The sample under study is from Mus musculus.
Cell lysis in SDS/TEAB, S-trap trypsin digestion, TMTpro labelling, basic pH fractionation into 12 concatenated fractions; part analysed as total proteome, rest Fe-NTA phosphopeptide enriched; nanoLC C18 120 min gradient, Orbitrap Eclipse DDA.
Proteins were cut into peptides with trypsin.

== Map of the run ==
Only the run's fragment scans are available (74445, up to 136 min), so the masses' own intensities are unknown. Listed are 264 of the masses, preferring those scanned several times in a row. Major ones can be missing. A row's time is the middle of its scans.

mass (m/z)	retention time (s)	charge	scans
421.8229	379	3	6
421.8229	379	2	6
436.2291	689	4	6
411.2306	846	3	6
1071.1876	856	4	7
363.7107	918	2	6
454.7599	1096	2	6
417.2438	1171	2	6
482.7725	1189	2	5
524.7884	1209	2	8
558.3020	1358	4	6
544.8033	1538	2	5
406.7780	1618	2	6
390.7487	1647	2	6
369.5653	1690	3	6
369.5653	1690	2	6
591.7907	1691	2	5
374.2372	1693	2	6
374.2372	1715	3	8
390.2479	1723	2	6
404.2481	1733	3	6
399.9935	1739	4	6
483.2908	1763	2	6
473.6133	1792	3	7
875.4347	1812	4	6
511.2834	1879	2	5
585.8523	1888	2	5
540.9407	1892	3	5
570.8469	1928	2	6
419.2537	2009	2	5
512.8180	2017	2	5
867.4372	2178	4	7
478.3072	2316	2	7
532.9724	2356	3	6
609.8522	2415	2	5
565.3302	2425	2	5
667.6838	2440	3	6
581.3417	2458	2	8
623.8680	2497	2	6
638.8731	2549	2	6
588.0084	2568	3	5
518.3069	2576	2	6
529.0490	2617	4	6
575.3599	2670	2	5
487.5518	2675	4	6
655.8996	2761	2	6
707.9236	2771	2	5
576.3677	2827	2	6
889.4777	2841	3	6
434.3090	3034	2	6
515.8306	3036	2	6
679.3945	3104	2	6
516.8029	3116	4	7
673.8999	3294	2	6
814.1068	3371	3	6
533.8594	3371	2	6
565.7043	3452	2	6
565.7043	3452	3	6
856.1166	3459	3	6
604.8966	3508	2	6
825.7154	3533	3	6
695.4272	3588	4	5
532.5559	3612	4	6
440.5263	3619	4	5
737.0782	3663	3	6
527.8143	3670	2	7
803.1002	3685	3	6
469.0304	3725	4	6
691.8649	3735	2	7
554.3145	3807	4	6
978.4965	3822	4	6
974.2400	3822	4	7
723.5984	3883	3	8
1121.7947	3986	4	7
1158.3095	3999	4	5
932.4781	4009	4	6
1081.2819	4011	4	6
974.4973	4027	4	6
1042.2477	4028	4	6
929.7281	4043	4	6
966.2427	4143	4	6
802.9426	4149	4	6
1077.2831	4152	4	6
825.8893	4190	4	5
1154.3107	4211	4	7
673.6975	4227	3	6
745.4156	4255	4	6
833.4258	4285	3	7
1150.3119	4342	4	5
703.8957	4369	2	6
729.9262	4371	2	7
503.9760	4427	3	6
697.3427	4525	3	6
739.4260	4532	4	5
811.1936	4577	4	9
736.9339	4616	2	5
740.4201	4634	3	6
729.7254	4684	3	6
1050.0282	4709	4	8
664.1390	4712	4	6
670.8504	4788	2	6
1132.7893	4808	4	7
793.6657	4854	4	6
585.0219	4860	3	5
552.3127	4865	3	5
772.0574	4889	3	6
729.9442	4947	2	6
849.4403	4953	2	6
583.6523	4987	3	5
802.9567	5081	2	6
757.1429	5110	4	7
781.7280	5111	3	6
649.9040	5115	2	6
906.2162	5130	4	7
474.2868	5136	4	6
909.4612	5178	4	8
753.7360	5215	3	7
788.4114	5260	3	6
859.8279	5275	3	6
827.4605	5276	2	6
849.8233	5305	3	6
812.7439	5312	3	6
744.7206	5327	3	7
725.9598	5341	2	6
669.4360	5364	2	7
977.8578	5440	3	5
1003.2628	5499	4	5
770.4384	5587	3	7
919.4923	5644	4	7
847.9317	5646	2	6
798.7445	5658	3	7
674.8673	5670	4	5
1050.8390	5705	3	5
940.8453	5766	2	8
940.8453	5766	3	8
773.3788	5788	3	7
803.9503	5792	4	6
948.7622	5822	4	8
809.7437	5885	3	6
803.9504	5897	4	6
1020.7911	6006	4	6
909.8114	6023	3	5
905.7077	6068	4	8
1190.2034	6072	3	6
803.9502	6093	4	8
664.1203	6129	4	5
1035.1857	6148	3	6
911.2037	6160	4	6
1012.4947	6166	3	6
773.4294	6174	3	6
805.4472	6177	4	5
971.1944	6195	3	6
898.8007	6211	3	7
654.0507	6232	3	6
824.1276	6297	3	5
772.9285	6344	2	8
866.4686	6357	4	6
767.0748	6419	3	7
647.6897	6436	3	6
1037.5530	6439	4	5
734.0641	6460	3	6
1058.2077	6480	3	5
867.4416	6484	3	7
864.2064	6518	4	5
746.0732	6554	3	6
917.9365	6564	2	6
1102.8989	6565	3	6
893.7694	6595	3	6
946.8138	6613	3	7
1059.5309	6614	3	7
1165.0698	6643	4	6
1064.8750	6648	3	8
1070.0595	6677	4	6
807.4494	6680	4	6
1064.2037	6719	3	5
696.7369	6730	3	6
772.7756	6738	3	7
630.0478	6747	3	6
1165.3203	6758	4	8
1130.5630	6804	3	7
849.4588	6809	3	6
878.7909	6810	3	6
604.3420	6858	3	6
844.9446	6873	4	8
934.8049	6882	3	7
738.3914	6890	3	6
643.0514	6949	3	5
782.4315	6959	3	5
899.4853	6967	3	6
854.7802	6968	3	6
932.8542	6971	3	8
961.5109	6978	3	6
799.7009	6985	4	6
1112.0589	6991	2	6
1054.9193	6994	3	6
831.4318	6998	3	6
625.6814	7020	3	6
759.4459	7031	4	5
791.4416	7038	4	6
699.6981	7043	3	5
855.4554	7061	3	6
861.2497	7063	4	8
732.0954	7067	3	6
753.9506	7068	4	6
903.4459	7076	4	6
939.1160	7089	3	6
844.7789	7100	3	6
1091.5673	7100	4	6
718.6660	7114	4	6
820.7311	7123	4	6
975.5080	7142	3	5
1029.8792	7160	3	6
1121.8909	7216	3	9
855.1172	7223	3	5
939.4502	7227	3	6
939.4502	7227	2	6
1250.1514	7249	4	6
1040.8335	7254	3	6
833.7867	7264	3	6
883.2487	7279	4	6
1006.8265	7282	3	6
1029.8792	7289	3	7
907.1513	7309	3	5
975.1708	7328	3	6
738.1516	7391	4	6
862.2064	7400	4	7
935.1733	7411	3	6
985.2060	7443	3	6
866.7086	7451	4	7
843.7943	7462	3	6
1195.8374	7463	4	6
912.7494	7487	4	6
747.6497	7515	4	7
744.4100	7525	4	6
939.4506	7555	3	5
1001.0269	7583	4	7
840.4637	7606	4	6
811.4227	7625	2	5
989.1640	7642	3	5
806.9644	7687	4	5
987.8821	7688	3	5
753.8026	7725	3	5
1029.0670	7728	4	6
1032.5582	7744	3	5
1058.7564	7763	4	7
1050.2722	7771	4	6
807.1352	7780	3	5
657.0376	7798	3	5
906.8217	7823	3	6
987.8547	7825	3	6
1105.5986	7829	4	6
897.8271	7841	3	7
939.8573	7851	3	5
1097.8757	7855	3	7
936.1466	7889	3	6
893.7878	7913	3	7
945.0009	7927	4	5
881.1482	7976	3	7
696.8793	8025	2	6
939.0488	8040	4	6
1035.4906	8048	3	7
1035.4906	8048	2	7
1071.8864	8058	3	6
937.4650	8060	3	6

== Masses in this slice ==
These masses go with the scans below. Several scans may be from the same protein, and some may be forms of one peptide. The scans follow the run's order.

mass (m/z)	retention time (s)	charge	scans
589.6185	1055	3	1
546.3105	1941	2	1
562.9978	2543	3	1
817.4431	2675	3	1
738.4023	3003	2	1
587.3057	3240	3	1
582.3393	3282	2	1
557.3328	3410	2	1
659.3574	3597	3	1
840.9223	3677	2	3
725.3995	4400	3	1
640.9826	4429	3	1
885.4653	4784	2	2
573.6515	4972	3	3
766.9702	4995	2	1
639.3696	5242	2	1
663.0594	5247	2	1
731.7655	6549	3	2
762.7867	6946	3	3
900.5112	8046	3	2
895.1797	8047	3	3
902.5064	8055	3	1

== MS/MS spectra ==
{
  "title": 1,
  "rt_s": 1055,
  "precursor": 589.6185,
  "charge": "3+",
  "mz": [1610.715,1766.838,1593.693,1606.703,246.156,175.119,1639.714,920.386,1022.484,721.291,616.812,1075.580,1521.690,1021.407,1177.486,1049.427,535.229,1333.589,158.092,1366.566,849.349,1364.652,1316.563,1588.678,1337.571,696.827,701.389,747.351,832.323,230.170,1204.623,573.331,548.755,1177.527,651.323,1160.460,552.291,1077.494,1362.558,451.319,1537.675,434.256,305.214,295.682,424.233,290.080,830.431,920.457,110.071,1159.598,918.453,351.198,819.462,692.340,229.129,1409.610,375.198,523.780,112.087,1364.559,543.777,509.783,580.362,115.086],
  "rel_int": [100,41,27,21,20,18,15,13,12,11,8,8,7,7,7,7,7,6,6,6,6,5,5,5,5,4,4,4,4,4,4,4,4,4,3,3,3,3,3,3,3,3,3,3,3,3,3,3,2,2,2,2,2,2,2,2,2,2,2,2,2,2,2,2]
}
Assignment: [TMTpro]-ERQEAQGEC[Carbamidomethyl]EAR
Estimated confidence: very high
Other possibilities: n/a
Source protein: Coiled-coil domain-containing protein 102A (Ccdc102a, Q3TMW1)
Identified fragments: 175.119 is y1, 246.156 is y2, 375.198 is y3, 535.229 is y4, 721.291 is y6, 849.349 is y7, 920.386 is y8, 1049.427 is y9, 1177.486 is y10, 1333.589 is y11, 434.256 is b1, 295.682 is b2(2+), 424.233 is b4(2+), 523.780 is b6(2+), 552.291 is b7(2+), 616.812 is b8(2+), 696.827 is b9(2+), 1521.690 is b10, 158.092 is y1-NH3, 229.129 is y2-NH3, 832.323 is y7-NH3, 1160.460 is y10-NH3, 1316.563 is y11-NH3, 573.331 is b2-NH3, 701.389 is b3-NH3, 351.198 is b3-NH3(2+), 830.431 is b4-NH3, 543.777 is b7-NH3(2+), 1766.838 is precursor, 112.087 is immonium R-NH3, 305.214 is intact tag

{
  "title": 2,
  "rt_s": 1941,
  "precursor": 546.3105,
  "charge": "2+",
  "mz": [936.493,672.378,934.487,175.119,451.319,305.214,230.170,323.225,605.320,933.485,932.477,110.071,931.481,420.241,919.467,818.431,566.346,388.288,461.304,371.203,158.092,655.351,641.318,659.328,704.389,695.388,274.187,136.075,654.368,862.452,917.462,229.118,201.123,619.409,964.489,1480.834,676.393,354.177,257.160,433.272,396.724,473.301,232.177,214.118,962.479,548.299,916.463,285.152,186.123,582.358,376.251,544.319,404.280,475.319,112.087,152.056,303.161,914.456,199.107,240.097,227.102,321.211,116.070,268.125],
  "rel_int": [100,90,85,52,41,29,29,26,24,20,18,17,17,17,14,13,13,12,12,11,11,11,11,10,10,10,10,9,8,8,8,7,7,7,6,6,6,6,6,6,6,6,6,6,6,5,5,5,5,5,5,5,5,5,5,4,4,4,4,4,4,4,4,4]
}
Assignment: [TMTpro]-DQGVNVR
Estimated confidence: very high
Other possibilities: n/a
Source protein: Epsin-1 (Epn1, Q80VP1) (or a close relative)
Identified fragments: 175.119 is y1, 274.187 is y2, 544.319 is y5, 672.378 is y6, 420.241 is b1, 548.299 is b2, 605.320 is b3, 704.389 is b4, 818.431 is b5, 158.092 is y1-NH3, 257.160 is y2-NH3, 371.203 is y3-NH3, 655.351 is y6-NH3, 676.393 is a4, 112.087 is immonium R-NH3, 305.214 is intact tag

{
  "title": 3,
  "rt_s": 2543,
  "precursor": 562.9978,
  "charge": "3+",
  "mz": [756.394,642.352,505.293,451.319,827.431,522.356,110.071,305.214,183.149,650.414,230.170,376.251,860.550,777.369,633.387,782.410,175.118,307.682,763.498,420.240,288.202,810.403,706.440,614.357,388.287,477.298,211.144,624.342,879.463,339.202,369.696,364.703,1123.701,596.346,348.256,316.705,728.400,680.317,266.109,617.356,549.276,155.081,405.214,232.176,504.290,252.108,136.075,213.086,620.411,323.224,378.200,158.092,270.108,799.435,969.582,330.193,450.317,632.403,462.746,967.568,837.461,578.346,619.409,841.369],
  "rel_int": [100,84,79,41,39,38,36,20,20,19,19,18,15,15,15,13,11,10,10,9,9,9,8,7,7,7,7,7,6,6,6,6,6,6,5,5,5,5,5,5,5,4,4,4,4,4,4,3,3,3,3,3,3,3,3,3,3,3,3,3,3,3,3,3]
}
Assignment: [TMTpro]-AEHNAPLQAK[TMTpro]
Estimated confidence: very high
Other possibilities: n/a
Source protein: Xyloside xylosyltransferase 1 (Xxylt1, Q3U4G3)
Identified fragments: 451.319 is y1, 522.356 is y2, 650.414 is y3, 763.498 is y4, 860.550 is y5, 376.251 is b1, 505.293 is b2, 642.352 is b3, 756.394 is b4, 827.431 is b5, 462.746 is b6(2+), 632.403 is y3-H2O, 633.387 is y3-NH3, 624.342 is b3-H2O, 369.696 is b4-H2O(2+), 810.403 is b5-NH3, 405.214 is b5-H2O(2+), 348.256 is a1, 477.298 is a2, 614.357 is a3, 728.400 is a4, 799.435 is a5, 183.149 is internal PL-CO, 211.144 is internal PL, 252.108 is internal HN, 339.202 is internal PLQ, 110.071 is immonium H, 305.214 is intact tag

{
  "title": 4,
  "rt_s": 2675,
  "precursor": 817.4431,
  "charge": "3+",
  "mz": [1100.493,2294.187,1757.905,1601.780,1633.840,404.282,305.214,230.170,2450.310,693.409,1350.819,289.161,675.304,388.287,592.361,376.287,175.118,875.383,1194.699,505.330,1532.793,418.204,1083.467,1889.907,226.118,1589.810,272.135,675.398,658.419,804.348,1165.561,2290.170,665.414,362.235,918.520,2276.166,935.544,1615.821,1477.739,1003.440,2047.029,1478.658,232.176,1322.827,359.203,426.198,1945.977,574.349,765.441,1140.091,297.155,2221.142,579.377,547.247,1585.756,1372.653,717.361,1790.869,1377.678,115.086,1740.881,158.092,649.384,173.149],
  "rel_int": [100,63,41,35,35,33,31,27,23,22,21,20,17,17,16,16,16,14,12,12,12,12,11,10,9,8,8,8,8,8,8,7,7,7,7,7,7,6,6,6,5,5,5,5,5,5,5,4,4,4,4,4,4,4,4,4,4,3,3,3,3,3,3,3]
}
Assignment: [TMTpro]-VTSTPQK[TMTpro]PQAEQEENR
Estimated confidence: very high
Other possibilities: n/a
Source protein: Anaphase-promoting complex subunit 1 (Anapc1, P53995)
Identified fragments: 175.118 is y1, 289.161 is y2, 418.204 is y3, 547.247 is y4, 675.304 is y5, 804.348 is y6, 875.383 is y7, 1003.440 is y8, 1100.493 is y9, 1532.793 is y10, 1757.905 is y12, 1945.977 is y14, 2047.029 is y15, 404.282 is b1, 505.330 is b2, 592.361 is b3, 693.409 is b4, 918.520 is b6, 1350.819 is b7, 158.092 is y1-NH3, 272.135 is y2-NH3, 1083.467 is y9-NH3, 1740.881 is y12-NH3, 574.349 is b3-H2O, 675.398 is b4-H2O, 376.287 is a1, 665.414 is a4, 1322.827 is a7, 2450.310 is precursor, 226.118 is internal PQ, 297.155 is internal PQA, 426.198 is internal PQAE, 658.419 is internal PQK[TMTpro], 305.214 is intact tag

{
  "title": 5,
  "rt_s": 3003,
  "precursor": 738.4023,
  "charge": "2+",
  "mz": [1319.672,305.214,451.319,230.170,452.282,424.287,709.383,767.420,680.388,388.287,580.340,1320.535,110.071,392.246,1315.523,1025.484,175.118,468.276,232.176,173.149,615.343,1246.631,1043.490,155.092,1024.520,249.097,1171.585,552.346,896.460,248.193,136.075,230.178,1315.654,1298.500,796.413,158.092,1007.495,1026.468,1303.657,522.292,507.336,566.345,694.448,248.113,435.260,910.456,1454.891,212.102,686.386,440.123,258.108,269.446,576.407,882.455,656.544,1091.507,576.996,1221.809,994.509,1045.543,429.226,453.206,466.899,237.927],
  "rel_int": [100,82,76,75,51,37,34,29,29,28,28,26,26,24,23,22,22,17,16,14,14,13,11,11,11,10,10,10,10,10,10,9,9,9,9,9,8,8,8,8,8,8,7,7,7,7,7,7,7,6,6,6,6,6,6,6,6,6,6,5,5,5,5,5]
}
Assignment: [TMTpro]-FQESNDK[TMTpro]
Estimated confidence: very high
Other possibilities: n/a
Source protein: Anaphase-promoting complex subunit 1 (Anapc1, P53995)
Identified fragments: 451.319 is y1, 566.345 is y2, 680.388 is y3, 767.420 is y4, 896.460 is y5, 1024.520 is y6, 452.282 is b1, 580.340 is b2, 709.383 is b3, 796.413 is b4, 910.456 is b5, 1025.484 is b6, 424.287 is a1, 552.346 is a2, 882.455 is a5, 305.214 is intact tag

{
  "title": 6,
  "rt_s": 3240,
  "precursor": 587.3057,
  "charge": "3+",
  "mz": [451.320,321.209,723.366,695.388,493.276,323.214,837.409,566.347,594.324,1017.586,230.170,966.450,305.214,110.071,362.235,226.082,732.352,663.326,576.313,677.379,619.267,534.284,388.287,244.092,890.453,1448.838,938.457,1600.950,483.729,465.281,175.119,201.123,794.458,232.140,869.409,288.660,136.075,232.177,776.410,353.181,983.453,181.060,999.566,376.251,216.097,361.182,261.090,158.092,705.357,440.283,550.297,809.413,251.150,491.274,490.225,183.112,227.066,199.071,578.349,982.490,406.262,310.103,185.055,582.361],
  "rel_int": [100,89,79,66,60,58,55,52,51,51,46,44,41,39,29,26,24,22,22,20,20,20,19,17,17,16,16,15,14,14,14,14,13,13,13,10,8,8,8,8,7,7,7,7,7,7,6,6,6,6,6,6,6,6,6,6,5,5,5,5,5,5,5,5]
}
Assignment: [TMTpro]-GMTENEVEDK[TMTpro]
Estimated confidence: very high
Other possibilities: n/a
Source protein: Cullin-2 (Cul2, Q9D4H8)
Identified fragments: 451.320 is y1, 566.347 is y2, 695.388 is y3, 794.458 is y4, 362.235 is b1, 493.276 is b2, 594.324 is b3, 723.366 is b4, 837.409 is b5, 966.450 is b6, 677.379 is y3-H2O, 576.313 is b3-H2O, 705.357 is b4-H2O, 465.281 is a2, 809.413 is a5, 938.457 is a6, 216.097 is internal EN-CO, 226.082 is internal EN-H2O, 244.092 is internal EN, 305.214 is intact tag

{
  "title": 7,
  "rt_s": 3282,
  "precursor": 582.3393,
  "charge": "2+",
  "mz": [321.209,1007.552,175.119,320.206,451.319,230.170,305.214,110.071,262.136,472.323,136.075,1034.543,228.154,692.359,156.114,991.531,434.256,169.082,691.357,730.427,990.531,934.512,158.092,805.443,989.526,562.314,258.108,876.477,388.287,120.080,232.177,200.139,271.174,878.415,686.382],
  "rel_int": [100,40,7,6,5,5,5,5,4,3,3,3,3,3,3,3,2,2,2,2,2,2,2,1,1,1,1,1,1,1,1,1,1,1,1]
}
Assignment: [TMTpro]-EISGNALR
Estimated confidence: moderate
Other possibilities: n/a
Source protein: Glutamate receptor ionotropic, NMDA 1 (Grin1, P35438), if the peptide is right
Identified fragments: 175.119 is y1, 730.427 is y7, 434.256 is b1, 805.443 is b5, 876.477 is b6, 158.092 is y1-NH3, 271.174 is y2-NH3, 305.214 is intact tag

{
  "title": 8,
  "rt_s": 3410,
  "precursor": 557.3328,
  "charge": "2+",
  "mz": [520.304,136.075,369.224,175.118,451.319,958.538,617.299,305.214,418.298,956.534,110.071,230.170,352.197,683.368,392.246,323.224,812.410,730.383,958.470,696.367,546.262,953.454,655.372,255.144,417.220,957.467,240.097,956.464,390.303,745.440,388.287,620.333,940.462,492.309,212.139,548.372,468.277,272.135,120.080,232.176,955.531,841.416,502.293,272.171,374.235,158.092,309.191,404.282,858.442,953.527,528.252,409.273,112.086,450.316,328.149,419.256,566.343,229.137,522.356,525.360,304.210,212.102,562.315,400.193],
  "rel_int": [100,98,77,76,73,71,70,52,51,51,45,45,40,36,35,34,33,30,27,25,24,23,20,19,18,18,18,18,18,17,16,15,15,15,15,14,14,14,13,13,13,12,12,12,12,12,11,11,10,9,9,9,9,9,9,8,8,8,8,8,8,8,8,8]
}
Assignment: [TMTpro]-LPTEPPR
Estimated confidence: high
Other possibilities: n/a
Source protein: Nuclear receptor corepressor 2 (Ncor2, Q9WU42)
Identified fragments: 175.118 is y1, 272.171 is y2, 369.224 is y3, 696.367 is y6, 418.298 is b1, 745.440 is b4, 158.092 is y1-NH3, 255.144 is y2-NH3, 352.197 is y3-NH3, 390.303 is a1, 328.149 is internal PTE, 112.086 is immonium R-NH3, 305.214 is intact tag

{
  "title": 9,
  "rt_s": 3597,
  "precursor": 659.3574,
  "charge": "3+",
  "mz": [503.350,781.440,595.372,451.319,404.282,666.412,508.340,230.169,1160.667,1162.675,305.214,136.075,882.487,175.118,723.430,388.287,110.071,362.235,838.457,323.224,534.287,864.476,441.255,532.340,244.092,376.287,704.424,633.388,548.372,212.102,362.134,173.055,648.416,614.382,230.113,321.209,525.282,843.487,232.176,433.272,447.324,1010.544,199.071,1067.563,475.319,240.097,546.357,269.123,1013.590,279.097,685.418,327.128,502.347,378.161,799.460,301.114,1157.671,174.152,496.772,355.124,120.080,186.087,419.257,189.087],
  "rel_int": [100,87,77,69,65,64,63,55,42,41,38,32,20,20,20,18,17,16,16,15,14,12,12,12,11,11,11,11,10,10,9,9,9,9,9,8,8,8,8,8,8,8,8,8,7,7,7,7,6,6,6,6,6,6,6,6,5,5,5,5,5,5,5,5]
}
Assignment: [TMTpro]-VVYDTQGADGASGK[TMTpro]
Estimated confidence: very high
Other possibilities: n/a
Source protein: Ras-related protein Rab-27B (Rab27b, Q99P58)
Identified fragments: 451.319 is y1, 508.340 is y2, 595.372 is y3, 723.430 is y5, 838.457 is y6, 404.282 is b1, 503.350 is b2, 666.412 is b3, 781.440 is b4, 882.487 is b5, 1010.544 is b6, 1067.563 is b7, 864.476 is b5-H2O, 376.287 is a1, 173.055 is internal DG, 186.087 is internal QG, 212.102 is internal TQ-H2O, 230.113 is internal TQ, 244.092 is internal GAD, 279.097 is internal YD, 301.114 is internal GADG, 136.075 is immonium Y, 305.214 is intact tag
Probably co-isolated: [TMTpro]-GIGTAYK[TMTpro] (2+, m/z 659.40): 475.319 is b2, 532.340 is b3, 614.382 is y2, 633.388 is b4, 685.418 is y3, 704.424 is b5, 843.487 is y5

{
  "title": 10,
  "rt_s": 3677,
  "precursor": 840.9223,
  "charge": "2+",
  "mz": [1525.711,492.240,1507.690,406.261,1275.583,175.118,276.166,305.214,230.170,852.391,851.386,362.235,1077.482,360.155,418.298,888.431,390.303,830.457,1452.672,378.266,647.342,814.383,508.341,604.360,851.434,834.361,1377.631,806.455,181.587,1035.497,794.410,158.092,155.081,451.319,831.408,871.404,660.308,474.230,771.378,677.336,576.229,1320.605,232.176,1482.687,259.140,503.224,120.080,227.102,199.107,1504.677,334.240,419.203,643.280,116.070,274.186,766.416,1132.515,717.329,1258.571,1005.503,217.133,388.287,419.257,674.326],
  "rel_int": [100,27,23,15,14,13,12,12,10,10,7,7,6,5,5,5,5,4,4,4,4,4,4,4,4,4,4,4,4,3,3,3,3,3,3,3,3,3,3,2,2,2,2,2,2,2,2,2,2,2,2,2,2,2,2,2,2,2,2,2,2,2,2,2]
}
Assignment: [TMTpro]-TPTPEPFDSETR
Estimated confidence: high
Other possibilities: n/a
Source protein: Nuclear receptor-binding protein 2 (Nrbp2, Q91V36)
Identified fragments: 175.118 is y1, 276.166 is y2, 492.240 is y4, 851.386 is y7, 1077.482 is y9, 1275.583 is y11, 406.261 is b1, 604.360 is b3, 830.457 is b5, 158.092 is y1-NH3, 259.140 is y2-NH3, 474.230 is y4-H2O, 834.361 is y7-NH3, 378.266 is a1, 360.155 is internal PFD, 576.229 is internal PFDSE, 120.080 is immonium F, 305.214 is intact tag

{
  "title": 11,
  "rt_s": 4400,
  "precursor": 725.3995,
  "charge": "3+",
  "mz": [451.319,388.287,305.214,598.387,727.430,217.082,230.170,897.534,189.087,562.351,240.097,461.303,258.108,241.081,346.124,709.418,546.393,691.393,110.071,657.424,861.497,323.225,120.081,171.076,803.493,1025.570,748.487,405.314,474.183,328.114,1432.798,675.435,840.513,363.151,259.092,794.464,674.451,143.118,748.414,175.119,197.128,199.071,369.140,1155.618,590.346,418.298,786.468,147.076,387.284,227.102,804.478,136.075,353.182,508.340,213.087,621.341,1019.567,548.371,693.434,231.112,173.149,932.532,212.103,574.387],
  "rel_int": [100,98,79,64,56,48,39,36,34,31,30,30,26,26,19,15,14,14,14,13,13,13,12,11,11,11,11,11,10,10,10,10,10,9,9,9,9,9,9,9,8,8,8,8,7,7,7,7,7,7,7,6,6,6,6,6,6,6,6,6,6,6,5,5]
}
Assignment: SEEQLK[TMTpro]EEGIEFK[TMTpro]
Estimated confidence: very high
Other possibilities: n/a
Source protein: Dihydrolipoyl dehydrogenase, mitochondrial (Dld, O08749)
Identified fragments: 451.319 is y1, 598.387 is y2, 727.430 is y3, 840.513 is y4, 897.534 is y5, 1155.618 is y7, 794.464 is y8(2+), 217.082 is b2, 346.124 is b3, 474.183 is b4, 1019.567 is b6, 709.418 is y3-H2O, 199.071 is b2-H2O, 328.114 is b3-H2O, 189.087 is a2, 657.424 is internal LK[TMTpro]E-H2O, 674.451 is internal QLK[TMTpro], 675.435 is internal LK[TMTpro]E, 691.393 is internal K[TMTpro]EE, 748.414 is internal K[TMTpro]EEG, 803.493 is internal EQLK[TMTpro], 804.478 is internal LK[TMTpro]EE, 120.081 is immonium F, 305.214 is intact tag

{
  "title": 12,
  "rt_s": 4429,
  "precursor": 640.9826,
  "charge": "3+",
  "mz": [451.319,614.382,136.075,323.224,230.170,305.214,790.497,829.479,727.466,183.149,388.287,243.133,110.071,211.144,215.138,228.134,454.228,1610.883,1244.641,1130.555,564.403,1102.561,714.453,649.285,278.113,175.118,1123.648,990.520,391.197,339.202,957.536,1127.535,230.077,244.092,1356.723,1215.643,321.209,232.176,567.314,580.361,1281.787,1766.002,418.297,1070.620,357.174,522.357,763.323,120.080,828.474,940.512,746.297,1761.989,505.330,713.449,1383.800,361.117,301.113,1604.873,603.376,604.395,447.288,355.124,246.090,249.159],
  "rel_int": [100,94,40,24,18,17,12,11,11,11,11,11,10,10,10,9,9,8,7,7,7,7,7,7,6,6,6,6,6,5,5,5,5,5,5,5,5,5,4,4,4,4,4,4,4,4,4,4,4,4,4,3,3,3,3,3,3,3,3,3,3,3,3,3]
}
Assignment: LEENYNMNDALYK[TMTpro]
Estimated confidence: very high
Other possibilities: n/a
Source protein: Serpin B6 (Serpinb6, Q60854)
Identified fragments: 451.319 is y1, 614.382 is y2, 727.466 is y3, 243.133 is b2, 649.285 is b5, 763.323 is b6, 746.297 is b6-NH3, 215.138 is a2, 230.077 is internal ND, 244.092 is internal EN, 246.090 is internal NM, 278.113 is internal NY, 301.113 is internal NDA, 361.117 is internal MND, 136.075 is immonium Y, 305.214 is intact tag

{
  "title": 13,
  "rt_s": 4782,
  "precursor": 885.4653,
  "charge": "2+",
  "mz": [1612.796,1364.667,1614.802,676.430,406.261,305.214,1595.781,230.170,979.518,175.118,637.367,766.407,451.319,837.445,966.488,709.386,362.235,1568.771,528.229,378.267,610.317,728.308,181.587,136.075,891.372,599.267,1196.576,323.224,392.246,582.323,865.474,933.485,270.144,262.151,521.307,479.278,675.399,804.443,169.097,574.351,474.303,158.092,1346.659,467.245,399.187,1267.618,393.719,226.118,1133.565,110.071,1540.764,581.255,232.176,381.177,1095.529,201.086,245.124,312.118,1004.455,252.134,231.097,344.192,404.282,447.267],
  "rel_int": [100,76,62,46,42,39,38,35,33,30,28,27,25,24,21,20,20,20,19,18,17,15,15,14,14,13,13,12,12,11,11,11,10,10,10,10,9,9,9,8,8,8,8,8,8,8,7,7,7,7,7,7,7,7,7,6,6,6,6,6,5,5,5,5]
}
Assignment: [TMTpro]-TPATEEAEYLVSR
Estimated confidence: very high
Other possibilities: n/a
Source protein: 5-phosphohydroxy-L-lysine phospho-lyase (Phykpl, Q8R1K4)
Identified fragments: 175.118 is y1, 262.151 is y2, 474.303 is y4, 637.367 is y5, 766.407 is y6, 837.445 is y7, 966.488 is y8, 1095.529 is y9, 1196.576 is y10, 1267.618 is y11, 1364.667 is y12, 406.261 is b1, 574.351 is b3, 675.399 is b4, 804.443 is b5, 933.485 is b6, 1133.565 is b8, 158.092 is y1-NH3, 245.124 is y2-NH3, 344.192 is y3-NH3, 1346.659 is y12-H2O, 378.267 is a1, 252.134 is internal PAT-H2O, 270.144 is internal PAT, 399.187 is internal PATE, 528.229 is internal PATEE, 599.267 is internal PATEEA, 136.075 is immonium Y, 305.214 is intact tag

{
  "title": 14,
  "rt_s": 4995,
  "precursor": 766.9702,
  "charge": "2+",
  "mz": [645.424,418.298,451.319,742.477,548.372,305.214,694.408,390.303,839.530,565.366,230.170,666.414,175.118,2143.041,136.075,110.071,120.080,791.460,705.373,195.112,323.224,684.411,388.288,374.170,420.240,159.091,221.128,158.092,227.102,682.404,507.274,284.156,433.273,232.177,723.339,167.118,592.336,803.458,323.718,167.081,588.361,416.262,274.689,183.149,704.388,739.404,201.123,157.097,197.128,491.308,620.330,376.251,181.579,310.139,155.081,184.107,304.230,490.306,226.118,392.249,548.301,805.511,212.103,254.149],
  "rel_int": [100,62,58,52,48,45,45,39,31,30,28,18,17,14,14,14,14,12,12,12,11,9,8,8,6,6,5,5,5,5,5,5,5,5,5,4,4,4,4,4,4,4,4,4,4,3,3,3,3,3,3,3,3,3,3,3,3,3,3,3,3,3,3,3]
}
Assignment: [TMTpro]-IFEPPPPK[TMTpro]
Estimated confidence: very high
Other possibilities: n/a
Source protein: ATP-dependent RNA helicase DHX15 (Dhx15, O35286)
Identified fragments: 451.319 is y1, 548.372 is y2, 645.424 is y3, 742.477 is y4, 839.530 is y5, 418.298 is b1, 565.366 is b2, 694.408 is b3, 791.460 is b4, 390.303 is a1, 666.414 is a3, 167.118 is internal PP-CO, 195.112 is internal PP, 227.102 is internal EP, 374.170 is internal FEP, 120.080 is immonium F, 305.214 is intact tag

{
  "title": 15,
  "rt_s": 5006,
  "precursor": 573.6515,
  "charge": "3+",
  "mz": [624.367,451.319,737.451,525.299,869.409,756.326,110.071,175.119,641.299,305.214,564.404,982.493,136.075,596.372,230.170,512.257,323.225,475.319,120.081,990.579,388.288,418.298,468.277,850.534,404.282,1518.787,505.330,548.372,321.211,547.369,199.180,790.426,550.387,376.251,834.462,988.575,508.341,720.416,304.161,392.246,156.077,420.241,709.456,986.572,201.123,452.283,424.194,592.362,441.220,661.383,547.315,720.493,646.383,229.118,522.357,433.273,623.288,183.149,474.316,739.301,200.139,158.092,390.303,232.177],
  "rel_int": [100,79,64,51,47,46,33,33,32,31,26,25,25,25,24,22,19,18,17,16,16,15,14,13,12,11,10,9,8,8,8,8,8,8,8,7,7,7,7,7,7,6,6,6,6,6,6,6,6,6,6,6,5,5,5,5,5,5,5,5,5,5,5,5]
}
Assignment: [TMTpro]-YGVIILDEAHER
Estimated confidence: very high
Other possibilities: n/a
Source protein: ATP-dependent RNA helicase DHX15 (Dhx15, O35286)
Identified fragments: 175.119 is y1, 304.161 is y2, 441.220 is y3, 512.257 is y4, 641.299 is y5, 756.326 is y6, 869.409 is y7, 982.493 is y8, 468.277 is b1, 525.299 is b2, 624.367 is b3, 737.451 is b4, 850.534 is b5, 158.092 is y1-NH3, 424.194 is y3-NH3, 623.288 is y5-H2O, 739.301 is y6-NH3, 596.372 is a3, 709.456 is a4, 201.123 is internal LD-CO, 229.118 is internal LD, 110.071 is immonium H, 136.075 is immonium Y, 305.214 is intact tag

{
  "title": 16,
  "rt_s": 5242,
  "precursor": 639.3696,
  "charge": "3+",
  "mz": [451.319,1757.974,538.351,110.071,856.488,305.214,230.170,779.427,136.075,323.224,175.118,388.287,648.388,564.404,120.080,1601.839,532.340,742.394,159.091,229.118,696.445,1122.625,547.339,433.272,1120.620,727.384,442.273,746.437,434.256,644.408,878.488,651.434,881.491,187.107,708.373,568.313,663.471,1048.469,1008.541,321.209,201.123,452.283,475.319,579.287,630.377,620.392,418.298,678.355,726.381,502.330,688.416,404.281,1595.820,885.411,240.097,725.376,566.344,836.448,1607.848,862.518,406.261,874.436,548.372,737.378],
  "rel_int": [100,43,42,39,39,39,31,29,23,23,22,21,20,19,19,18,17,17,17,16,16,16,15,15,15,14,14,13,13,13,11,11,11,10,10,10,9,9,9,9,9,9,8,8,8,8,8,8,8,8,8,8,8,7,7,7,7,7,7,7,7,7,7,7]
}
Assignment: [TMTpro]-EITMVEQQISK[TMTpro] selected as M+2
Estimated confidence: very high
Other possibilities: n/a
Source protein: Nuclear receptor corepressor 2 (Ncor2, Q9WU42)
Identified fragments: 451.319 is y1, 538.351 is y2, 651.434 is y3, 434.256 is b1, 547.339 is b2, 648.388 is b3, 779.427 is b4, 878.488 is b5, 630.377 is b3-H2O, 406.261 is a1, 620.392 is a3, 305.214 is intact tag

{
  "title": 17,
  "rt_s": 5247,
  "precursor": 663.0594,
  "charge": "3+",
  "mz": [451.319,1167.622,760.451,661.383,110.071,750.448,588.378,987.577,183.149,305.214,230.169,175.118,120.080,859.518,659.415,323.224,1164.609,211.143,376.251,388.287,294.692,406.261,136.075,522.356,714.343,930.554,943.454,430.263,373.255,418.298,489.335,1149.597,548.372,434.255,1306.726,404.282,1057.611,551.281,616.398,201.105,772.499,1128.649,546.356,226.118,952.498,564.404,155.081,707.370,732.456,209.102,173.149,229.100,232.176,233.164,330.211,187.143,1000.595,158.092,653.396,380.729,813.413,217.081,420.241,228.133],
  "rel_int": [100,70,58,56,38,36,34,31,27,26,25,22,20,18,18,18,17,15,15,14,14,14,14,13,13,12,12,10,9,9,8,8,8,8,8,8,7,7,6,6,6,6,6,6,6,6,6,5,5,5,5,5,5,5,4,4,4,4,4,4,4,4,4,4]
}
Assignment: [TMTpro]-AIGDVVAGPMLAHK[TMTpro]
Estimated confidence: very high
Other possibilities: n/a
Source protein: Dihydrolipoyl dehydrogenase, mitochondrial (Dld, O08749)
Identified fragments: 451.319 is y1, 588.378 is y2, 294.692 is y2(2+), 659.415 is y3, 330.211 is y3(2+), 772.499 is y4, 1000.595 is y6, 1057.611 is y7, 1128.649 is y8, 376.251 is b1, 489.335 is b2, 546.356 is b3, 661.383 is b4, 760.451 is b5, 859.518 is b6, 930.554 is b7, 987.577 is b8, 732.456 is a5, 155.081 is internal GP, 201.105 is internal PM-CO, 209.102 is internal AH, 226.118 is internal AGP, 228.133 is internal VAG, 229.100 is internal PM, 110.071 is immonium H, 305.214 is intact tag

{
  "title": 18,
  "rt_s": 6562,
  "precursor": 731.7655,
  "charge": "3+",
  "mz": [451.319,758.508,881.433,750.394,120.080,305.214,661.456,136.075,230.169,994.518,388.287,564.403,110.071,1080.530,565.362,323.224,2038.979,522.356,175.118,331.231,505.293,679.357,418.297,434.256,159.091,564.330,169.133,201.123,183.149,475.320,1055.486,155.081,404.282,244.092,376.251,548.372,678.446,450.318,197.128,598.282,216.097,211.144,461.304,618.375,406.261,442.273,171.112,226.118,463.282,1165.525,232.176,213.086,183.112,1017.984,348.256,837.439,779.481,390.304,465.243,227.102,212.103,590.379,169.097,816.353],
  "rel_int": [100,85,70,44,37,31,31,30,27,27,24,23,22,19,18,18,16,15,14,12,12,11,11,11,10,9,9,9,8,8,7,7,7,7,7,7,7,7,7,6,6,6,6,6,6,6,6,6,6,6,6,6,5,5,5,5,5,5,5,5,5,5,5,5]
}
Assignment: [TMTpro]-ASTN[Deamidated]AMLISAGLPPLK[TMTpro]
Estimated confidence: very high
Other possibilities: n/a
Source protein: ATP-dependent RNA helicase DHX15 (Dhx15, O35286)
Identified fragments: 451.319 is y1, 564.403 is y2, 661.456 is y3, 331.231 is y3(2+), 758.508 is y4, 376.251 is b1, 463.282 is b2, 564.330 is b3, 679.357 is b4, 750.394 is b5, 881.433 is b6, 994.518 is b7, 348.256 is a1, 171.112 is internal GL, 183.112 is internal IS-H2O, 183.149 is internal LP-CO, 201.123 is internal IS, 211.144 is internal LP, 216.097 is internal SAG, 305.214 is intact tag

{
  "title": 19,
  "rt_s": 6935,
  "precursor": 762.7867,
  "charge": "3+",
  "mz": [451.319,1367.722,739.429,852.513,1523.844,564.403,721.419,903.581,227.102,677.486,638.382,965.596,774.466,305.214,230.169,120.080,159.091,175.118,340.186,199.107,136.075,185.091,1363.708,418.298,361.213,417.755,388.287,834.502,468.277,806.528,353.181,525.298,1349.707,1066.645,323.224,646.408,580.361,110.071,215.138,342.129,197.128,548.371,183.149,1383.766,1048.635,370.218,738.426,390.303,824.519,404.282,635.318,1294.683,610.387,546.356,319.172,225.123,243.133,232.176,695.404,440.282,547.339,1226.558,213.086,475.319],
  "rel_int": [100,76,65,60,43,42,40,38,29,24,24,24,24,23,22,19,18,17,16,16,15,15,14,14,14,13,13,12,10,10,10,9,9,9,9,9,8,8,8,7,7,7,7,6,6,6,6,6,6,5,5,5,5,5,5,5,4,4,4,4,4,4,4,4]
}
Assignment: [TMTpro]-YGLTLLTTTDPELIK[TMTpro]
Estimated confidence: very high
Other possibilities: n/a
Source protein: Mitotic spindle assembly checkpoint protein MAD2A (Mad2l1, Q9Z1B5)
Identified fragments: 451.319 is y1, 564.403 is y2, 677.486 is y3, 806.528 is y4, 903.581 is y5, 774.466 is y11(2+), 468.277 is b1, 525.298 is b2, 638.382 is b3, 739.429 is b4, 852.513 is b5, 965.596 is b6, 1066.645 is b7, 1383.766 is b10, 721.419 is b4-H2O, 834.502 is b5-H2O, 1048.635 is b7-H2O, 440.282 is a1, 610.387 is a3, 824.519 is a5, 185.091 is internal DP-CO, 197.128 is internal LT-H2O, 199.107 is internal PE-CO, 213.086 is internal DP, 215.138 is internal LT, 225.123 is internal EL-H2O, 227.102 is internal PE, 243.133 is internal EL, 340.186 is internal PEL, 342.129 is internal DPE, 136.075 is immonium Y, 305.214 is intact tag

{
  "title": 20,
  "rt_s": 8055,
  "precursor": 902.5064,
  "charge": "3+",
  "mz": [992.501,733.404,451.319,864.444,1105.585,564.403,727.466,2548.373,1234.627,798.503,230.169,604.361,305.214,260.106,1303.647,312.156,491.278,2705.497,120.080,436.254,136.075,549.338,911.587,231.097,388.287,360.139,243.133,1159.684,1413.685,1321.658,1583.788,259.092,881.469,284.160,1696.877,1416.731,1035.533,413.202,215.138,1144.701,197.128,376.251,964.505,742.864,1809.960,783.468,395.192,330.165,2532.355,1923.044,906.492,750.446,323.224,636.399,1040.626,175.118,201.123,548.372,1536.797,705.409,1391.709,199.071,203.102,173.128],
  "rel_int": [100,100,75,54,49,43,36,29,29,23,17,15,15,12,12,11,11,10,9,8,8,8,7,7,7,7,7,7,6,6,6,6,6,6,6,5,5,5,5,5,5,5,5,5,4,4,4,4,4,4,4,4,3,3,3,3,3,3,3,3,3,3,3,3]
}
Assignment: [TMTpro]-MLLEDELQDAVLLLFANK[TMTpro] plus a sodium ion in place of a proton (+21.982 Da), site not determined
Estimated confidence: high
Other possibilities: n/a
Source protein: ADP-ribosylation factor 4 (Arf4, P61750)
Identified fragments: 451.319 is y1, 636.399 is y3, 783.468 is y4, 436.254 is b1, 549.338 is b2, 906.492 is b5, 1035.533 is b6, 1413.685 is b9, 1583.788 is b11, 1696.877 is b12, 1809.960 is b13, 1923.044 is b14, 2705.497 is precursor, 120.080 is immonium F, 305.214 is intact tag

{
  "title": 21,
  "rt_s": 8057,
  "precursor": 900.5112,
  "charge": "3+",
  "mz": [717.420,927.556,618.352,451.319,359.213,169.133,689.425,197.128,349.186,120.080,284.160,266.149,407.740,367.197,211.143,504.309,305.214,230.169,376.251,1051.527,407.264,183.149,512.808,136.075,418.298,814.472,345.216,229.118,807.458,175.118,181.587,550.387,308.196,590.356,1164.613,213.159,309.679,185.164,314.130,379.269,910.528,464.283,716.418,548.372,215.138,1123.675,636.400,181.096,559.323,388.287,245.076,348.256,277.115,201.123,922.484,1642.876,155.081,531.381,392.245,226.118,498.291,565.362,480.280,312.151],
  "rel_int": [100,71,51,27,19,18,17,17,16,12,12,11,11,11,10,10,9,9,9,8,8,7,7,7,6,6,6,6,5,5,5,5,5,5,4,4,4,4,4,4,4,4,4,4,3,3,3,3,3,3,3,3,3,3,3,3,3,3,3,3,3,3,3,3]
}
Assignment: [TMTpro]-M[Oxidation]LLEDELQDAVLLLFANK[TMTpro]
Estimated confidence: high
Other possibilities: n/a
Source protein: ADP-ribosylation factor 4 (Arf4, P61750)
Identified fragments: 451.319 is y1, 565.362 is y2, 636.400 is y3, 807.458 is b4, 922.484 is b5, 1051.527 is b6, 1164.613 is b7, 120.080 is immonium F, 305.214 is intact tag

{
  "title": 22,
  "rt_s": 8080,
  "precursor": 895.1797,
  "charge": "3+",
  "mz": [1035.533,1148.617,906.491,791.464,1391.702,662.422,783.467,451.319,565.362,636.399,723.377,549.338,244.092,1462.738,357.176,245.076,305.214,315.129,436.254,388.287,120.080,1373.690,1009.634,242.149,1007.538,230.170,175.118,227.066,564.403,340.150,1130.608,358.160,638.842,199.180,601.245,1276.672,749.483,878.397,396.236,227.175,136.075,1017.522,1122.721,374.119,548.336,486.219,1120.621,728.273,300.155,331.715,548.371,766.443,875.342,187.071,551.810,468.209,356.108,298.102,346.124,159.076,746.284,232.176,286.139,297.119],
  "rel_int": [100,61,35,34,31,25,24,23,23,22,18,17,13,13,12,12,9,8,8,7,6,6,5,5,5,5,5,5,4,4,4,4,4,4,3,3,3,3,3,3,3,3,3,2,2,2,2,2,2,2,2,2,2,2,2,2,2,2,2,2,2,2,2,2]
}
Compared with scan 21, the neutral mass is about 15.99 Da lighter. Shared peaks include that scan's y1, y2 and y3. Moved by the same mass: that scan's b4 to 791.464, b5 to 906.491, b6 to 1035.533, b7 to 1148.617.
Assignment: [TMTpro]-MLLEDELQDAVLLLFANK[TMTpro]
Estimated confidence: very high
Other possibilities: n/a
Source protein: ADP-ribosylation factor 4 (Arf4, P61750)
Identified fragments: 451.319 is y1, 565.362 is y2, 636.399 is y3, 783.467 is y4, 1009.634 is y6, 1122.721 is y7, 436.254 is b1, 549.338 is b2, 662.422 is b3, 791.464 is b4, 906.491 is b5, 1035.533 is b6, 1148.617 is b7, 1276.672 is b8, 1391.702 is b9, 1462.738 is b10, 548.336 is y2-NH3, 766.443 is y4-NH3, 1017.522 is b6-H2O, 1130.608 is b7-H2O, 1373.690 is b9-H2O, 1007.538 is a6, 1120.621 is a7, 159.076 is internal DA-CO, 187.071 is internal DA, 199.180 is internal LL-CO, 227.066 is internal ED-H2O, 227.175 is internal LL, 242.149 is internal LQ, 244.092 is internal QD, 245.076 is internal ED, 286.139 is internal DAV, 315.129 is internal QDA, 340.150 is internal LED-H2O, 356.108 is internal EDE-H2O, 357.176 is internal LQD, 358.160 is internal LED, 374.119 is internal EDE, 486.219 is internal DELQ, 120.080 is immonium F, 305.214 is intact tag

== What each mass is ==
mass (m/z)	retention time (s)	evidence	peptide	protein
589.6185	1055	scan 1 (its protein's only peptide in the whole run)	[TMTpro]-ERQEAQGEC[Carbamidomethyl]EAR	Ccdc102a (rests on one peptide)
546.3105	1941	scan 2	[TMTpro]-DQGVNVR	Epn1 (or a close relative)
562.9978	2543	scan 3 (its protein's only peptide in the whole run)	[TMTpro]-AEHNAPLQAK[TMTpro]	Xxylt1 (rests on one peptide)
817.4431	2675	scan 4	[TMTpro]-VTSTPQK[TMTpro]PQAEQEENR	Anapc1
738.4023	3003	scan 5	[TMTpro]-FQESNDK[TMTpro]	Anapc1
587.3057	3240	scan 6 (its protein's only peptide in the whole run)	[TMTpro]-GMTENEVEDK[TMTpro]	Cul2 (rests on one peptide)
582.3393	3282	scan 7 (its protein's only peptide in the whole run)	[TMTpro]-EISGNALR (uncertain)	Grin1, if the peptide is right (rests on one peptide)
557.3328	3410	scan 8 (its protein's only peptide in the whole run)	[TMTpro]-LPTEPPR	Ncor2 (rests on one peptide)
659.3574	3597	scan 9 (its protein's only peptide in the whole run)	[TMTpro]-VVYDTQGADGASGK[TMTpro]	Rab27b (rests on one peptide)
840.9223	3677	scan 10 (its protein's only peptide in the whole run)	[TMTpro]-TPTPEPFDSETR	Nrbp2 (rests on one peptide)
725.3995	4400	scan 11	SEEQLK[TMTpro]EEGIEFK[TMTpro]	Dld
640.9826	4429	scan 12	LEENYNMNDALYK[TMTpro]	Serpinb6
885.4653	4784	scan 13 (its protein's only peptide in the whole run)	[TMTpro]-TPATEEAEYLVSR	Phykpl (rests on one peptide)
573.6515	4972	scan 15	[TMTpro]-YGVIILDEAHER	Dhx15
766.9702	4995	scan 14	[TMTpro]-IFEPPPPK[TMTpro]	Dhx15
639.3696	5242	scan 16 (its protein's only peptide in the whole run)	[TMTpro]-EITMVEQQISK[TMTpro] selected as M+2	Ncor2 (rests on one peptide)
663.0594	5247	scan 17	[TMTpro]-AIGDVVAGPMLAHK[TMTpro]	Dld
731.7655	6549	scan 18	[TMTpro]-ASTN[Deamidated]AMLISAGLPPLK[TMTpro]	Dhx15
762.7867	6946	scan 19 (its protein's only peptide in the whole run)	[TMTpro]-YGLTLLTTTDPELIK[TMTpro]	Mad2l1 (rests on one peptide)
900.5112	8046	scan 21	[TMTpro]-M[Oxidation]LLEDELQDAVLLLFANK[TMTpro]	Arf4
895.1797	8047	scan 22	[TMTpro]-MLLEDELQDAVLLLFANK[TMTpro]	Arf4
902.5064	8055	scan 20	[TMTpro]-MLLEDELQDAVLLLFANK[TMTpro] and a sodium ion in place of a proton (+21.982 Da), position not fixed by the fragments	Arf4

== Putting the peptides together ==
- Scans 4 and 5: 2 peptides of Anaphase-promoting complex subunit 1 (Anapc1, P53995). These scans cover residues 457-463 and 899-914 of its 1944 residues.
- Scans 8 and 16: 2 peptides of Nuclear receptor corepressor 2 (Ncor2, Q9WU42). These scans cover residues 182-192 and 1048-1054 of its 2472 residues.
- Scans 11 and 17: 2 peptides of Dihydrolipoyl dehydrogenase, mitochondrial (Dld, O08749). These scans cover residues 352-365 and 405-417 of its 509 residues.
- Scans 14, 15 and 18: 3 peptides of ATP-dependent RNA helicase DHX15 (Dhx15, O35286). These scans cover residues 63-78, 254-265 and 400-407 of its 795 residues.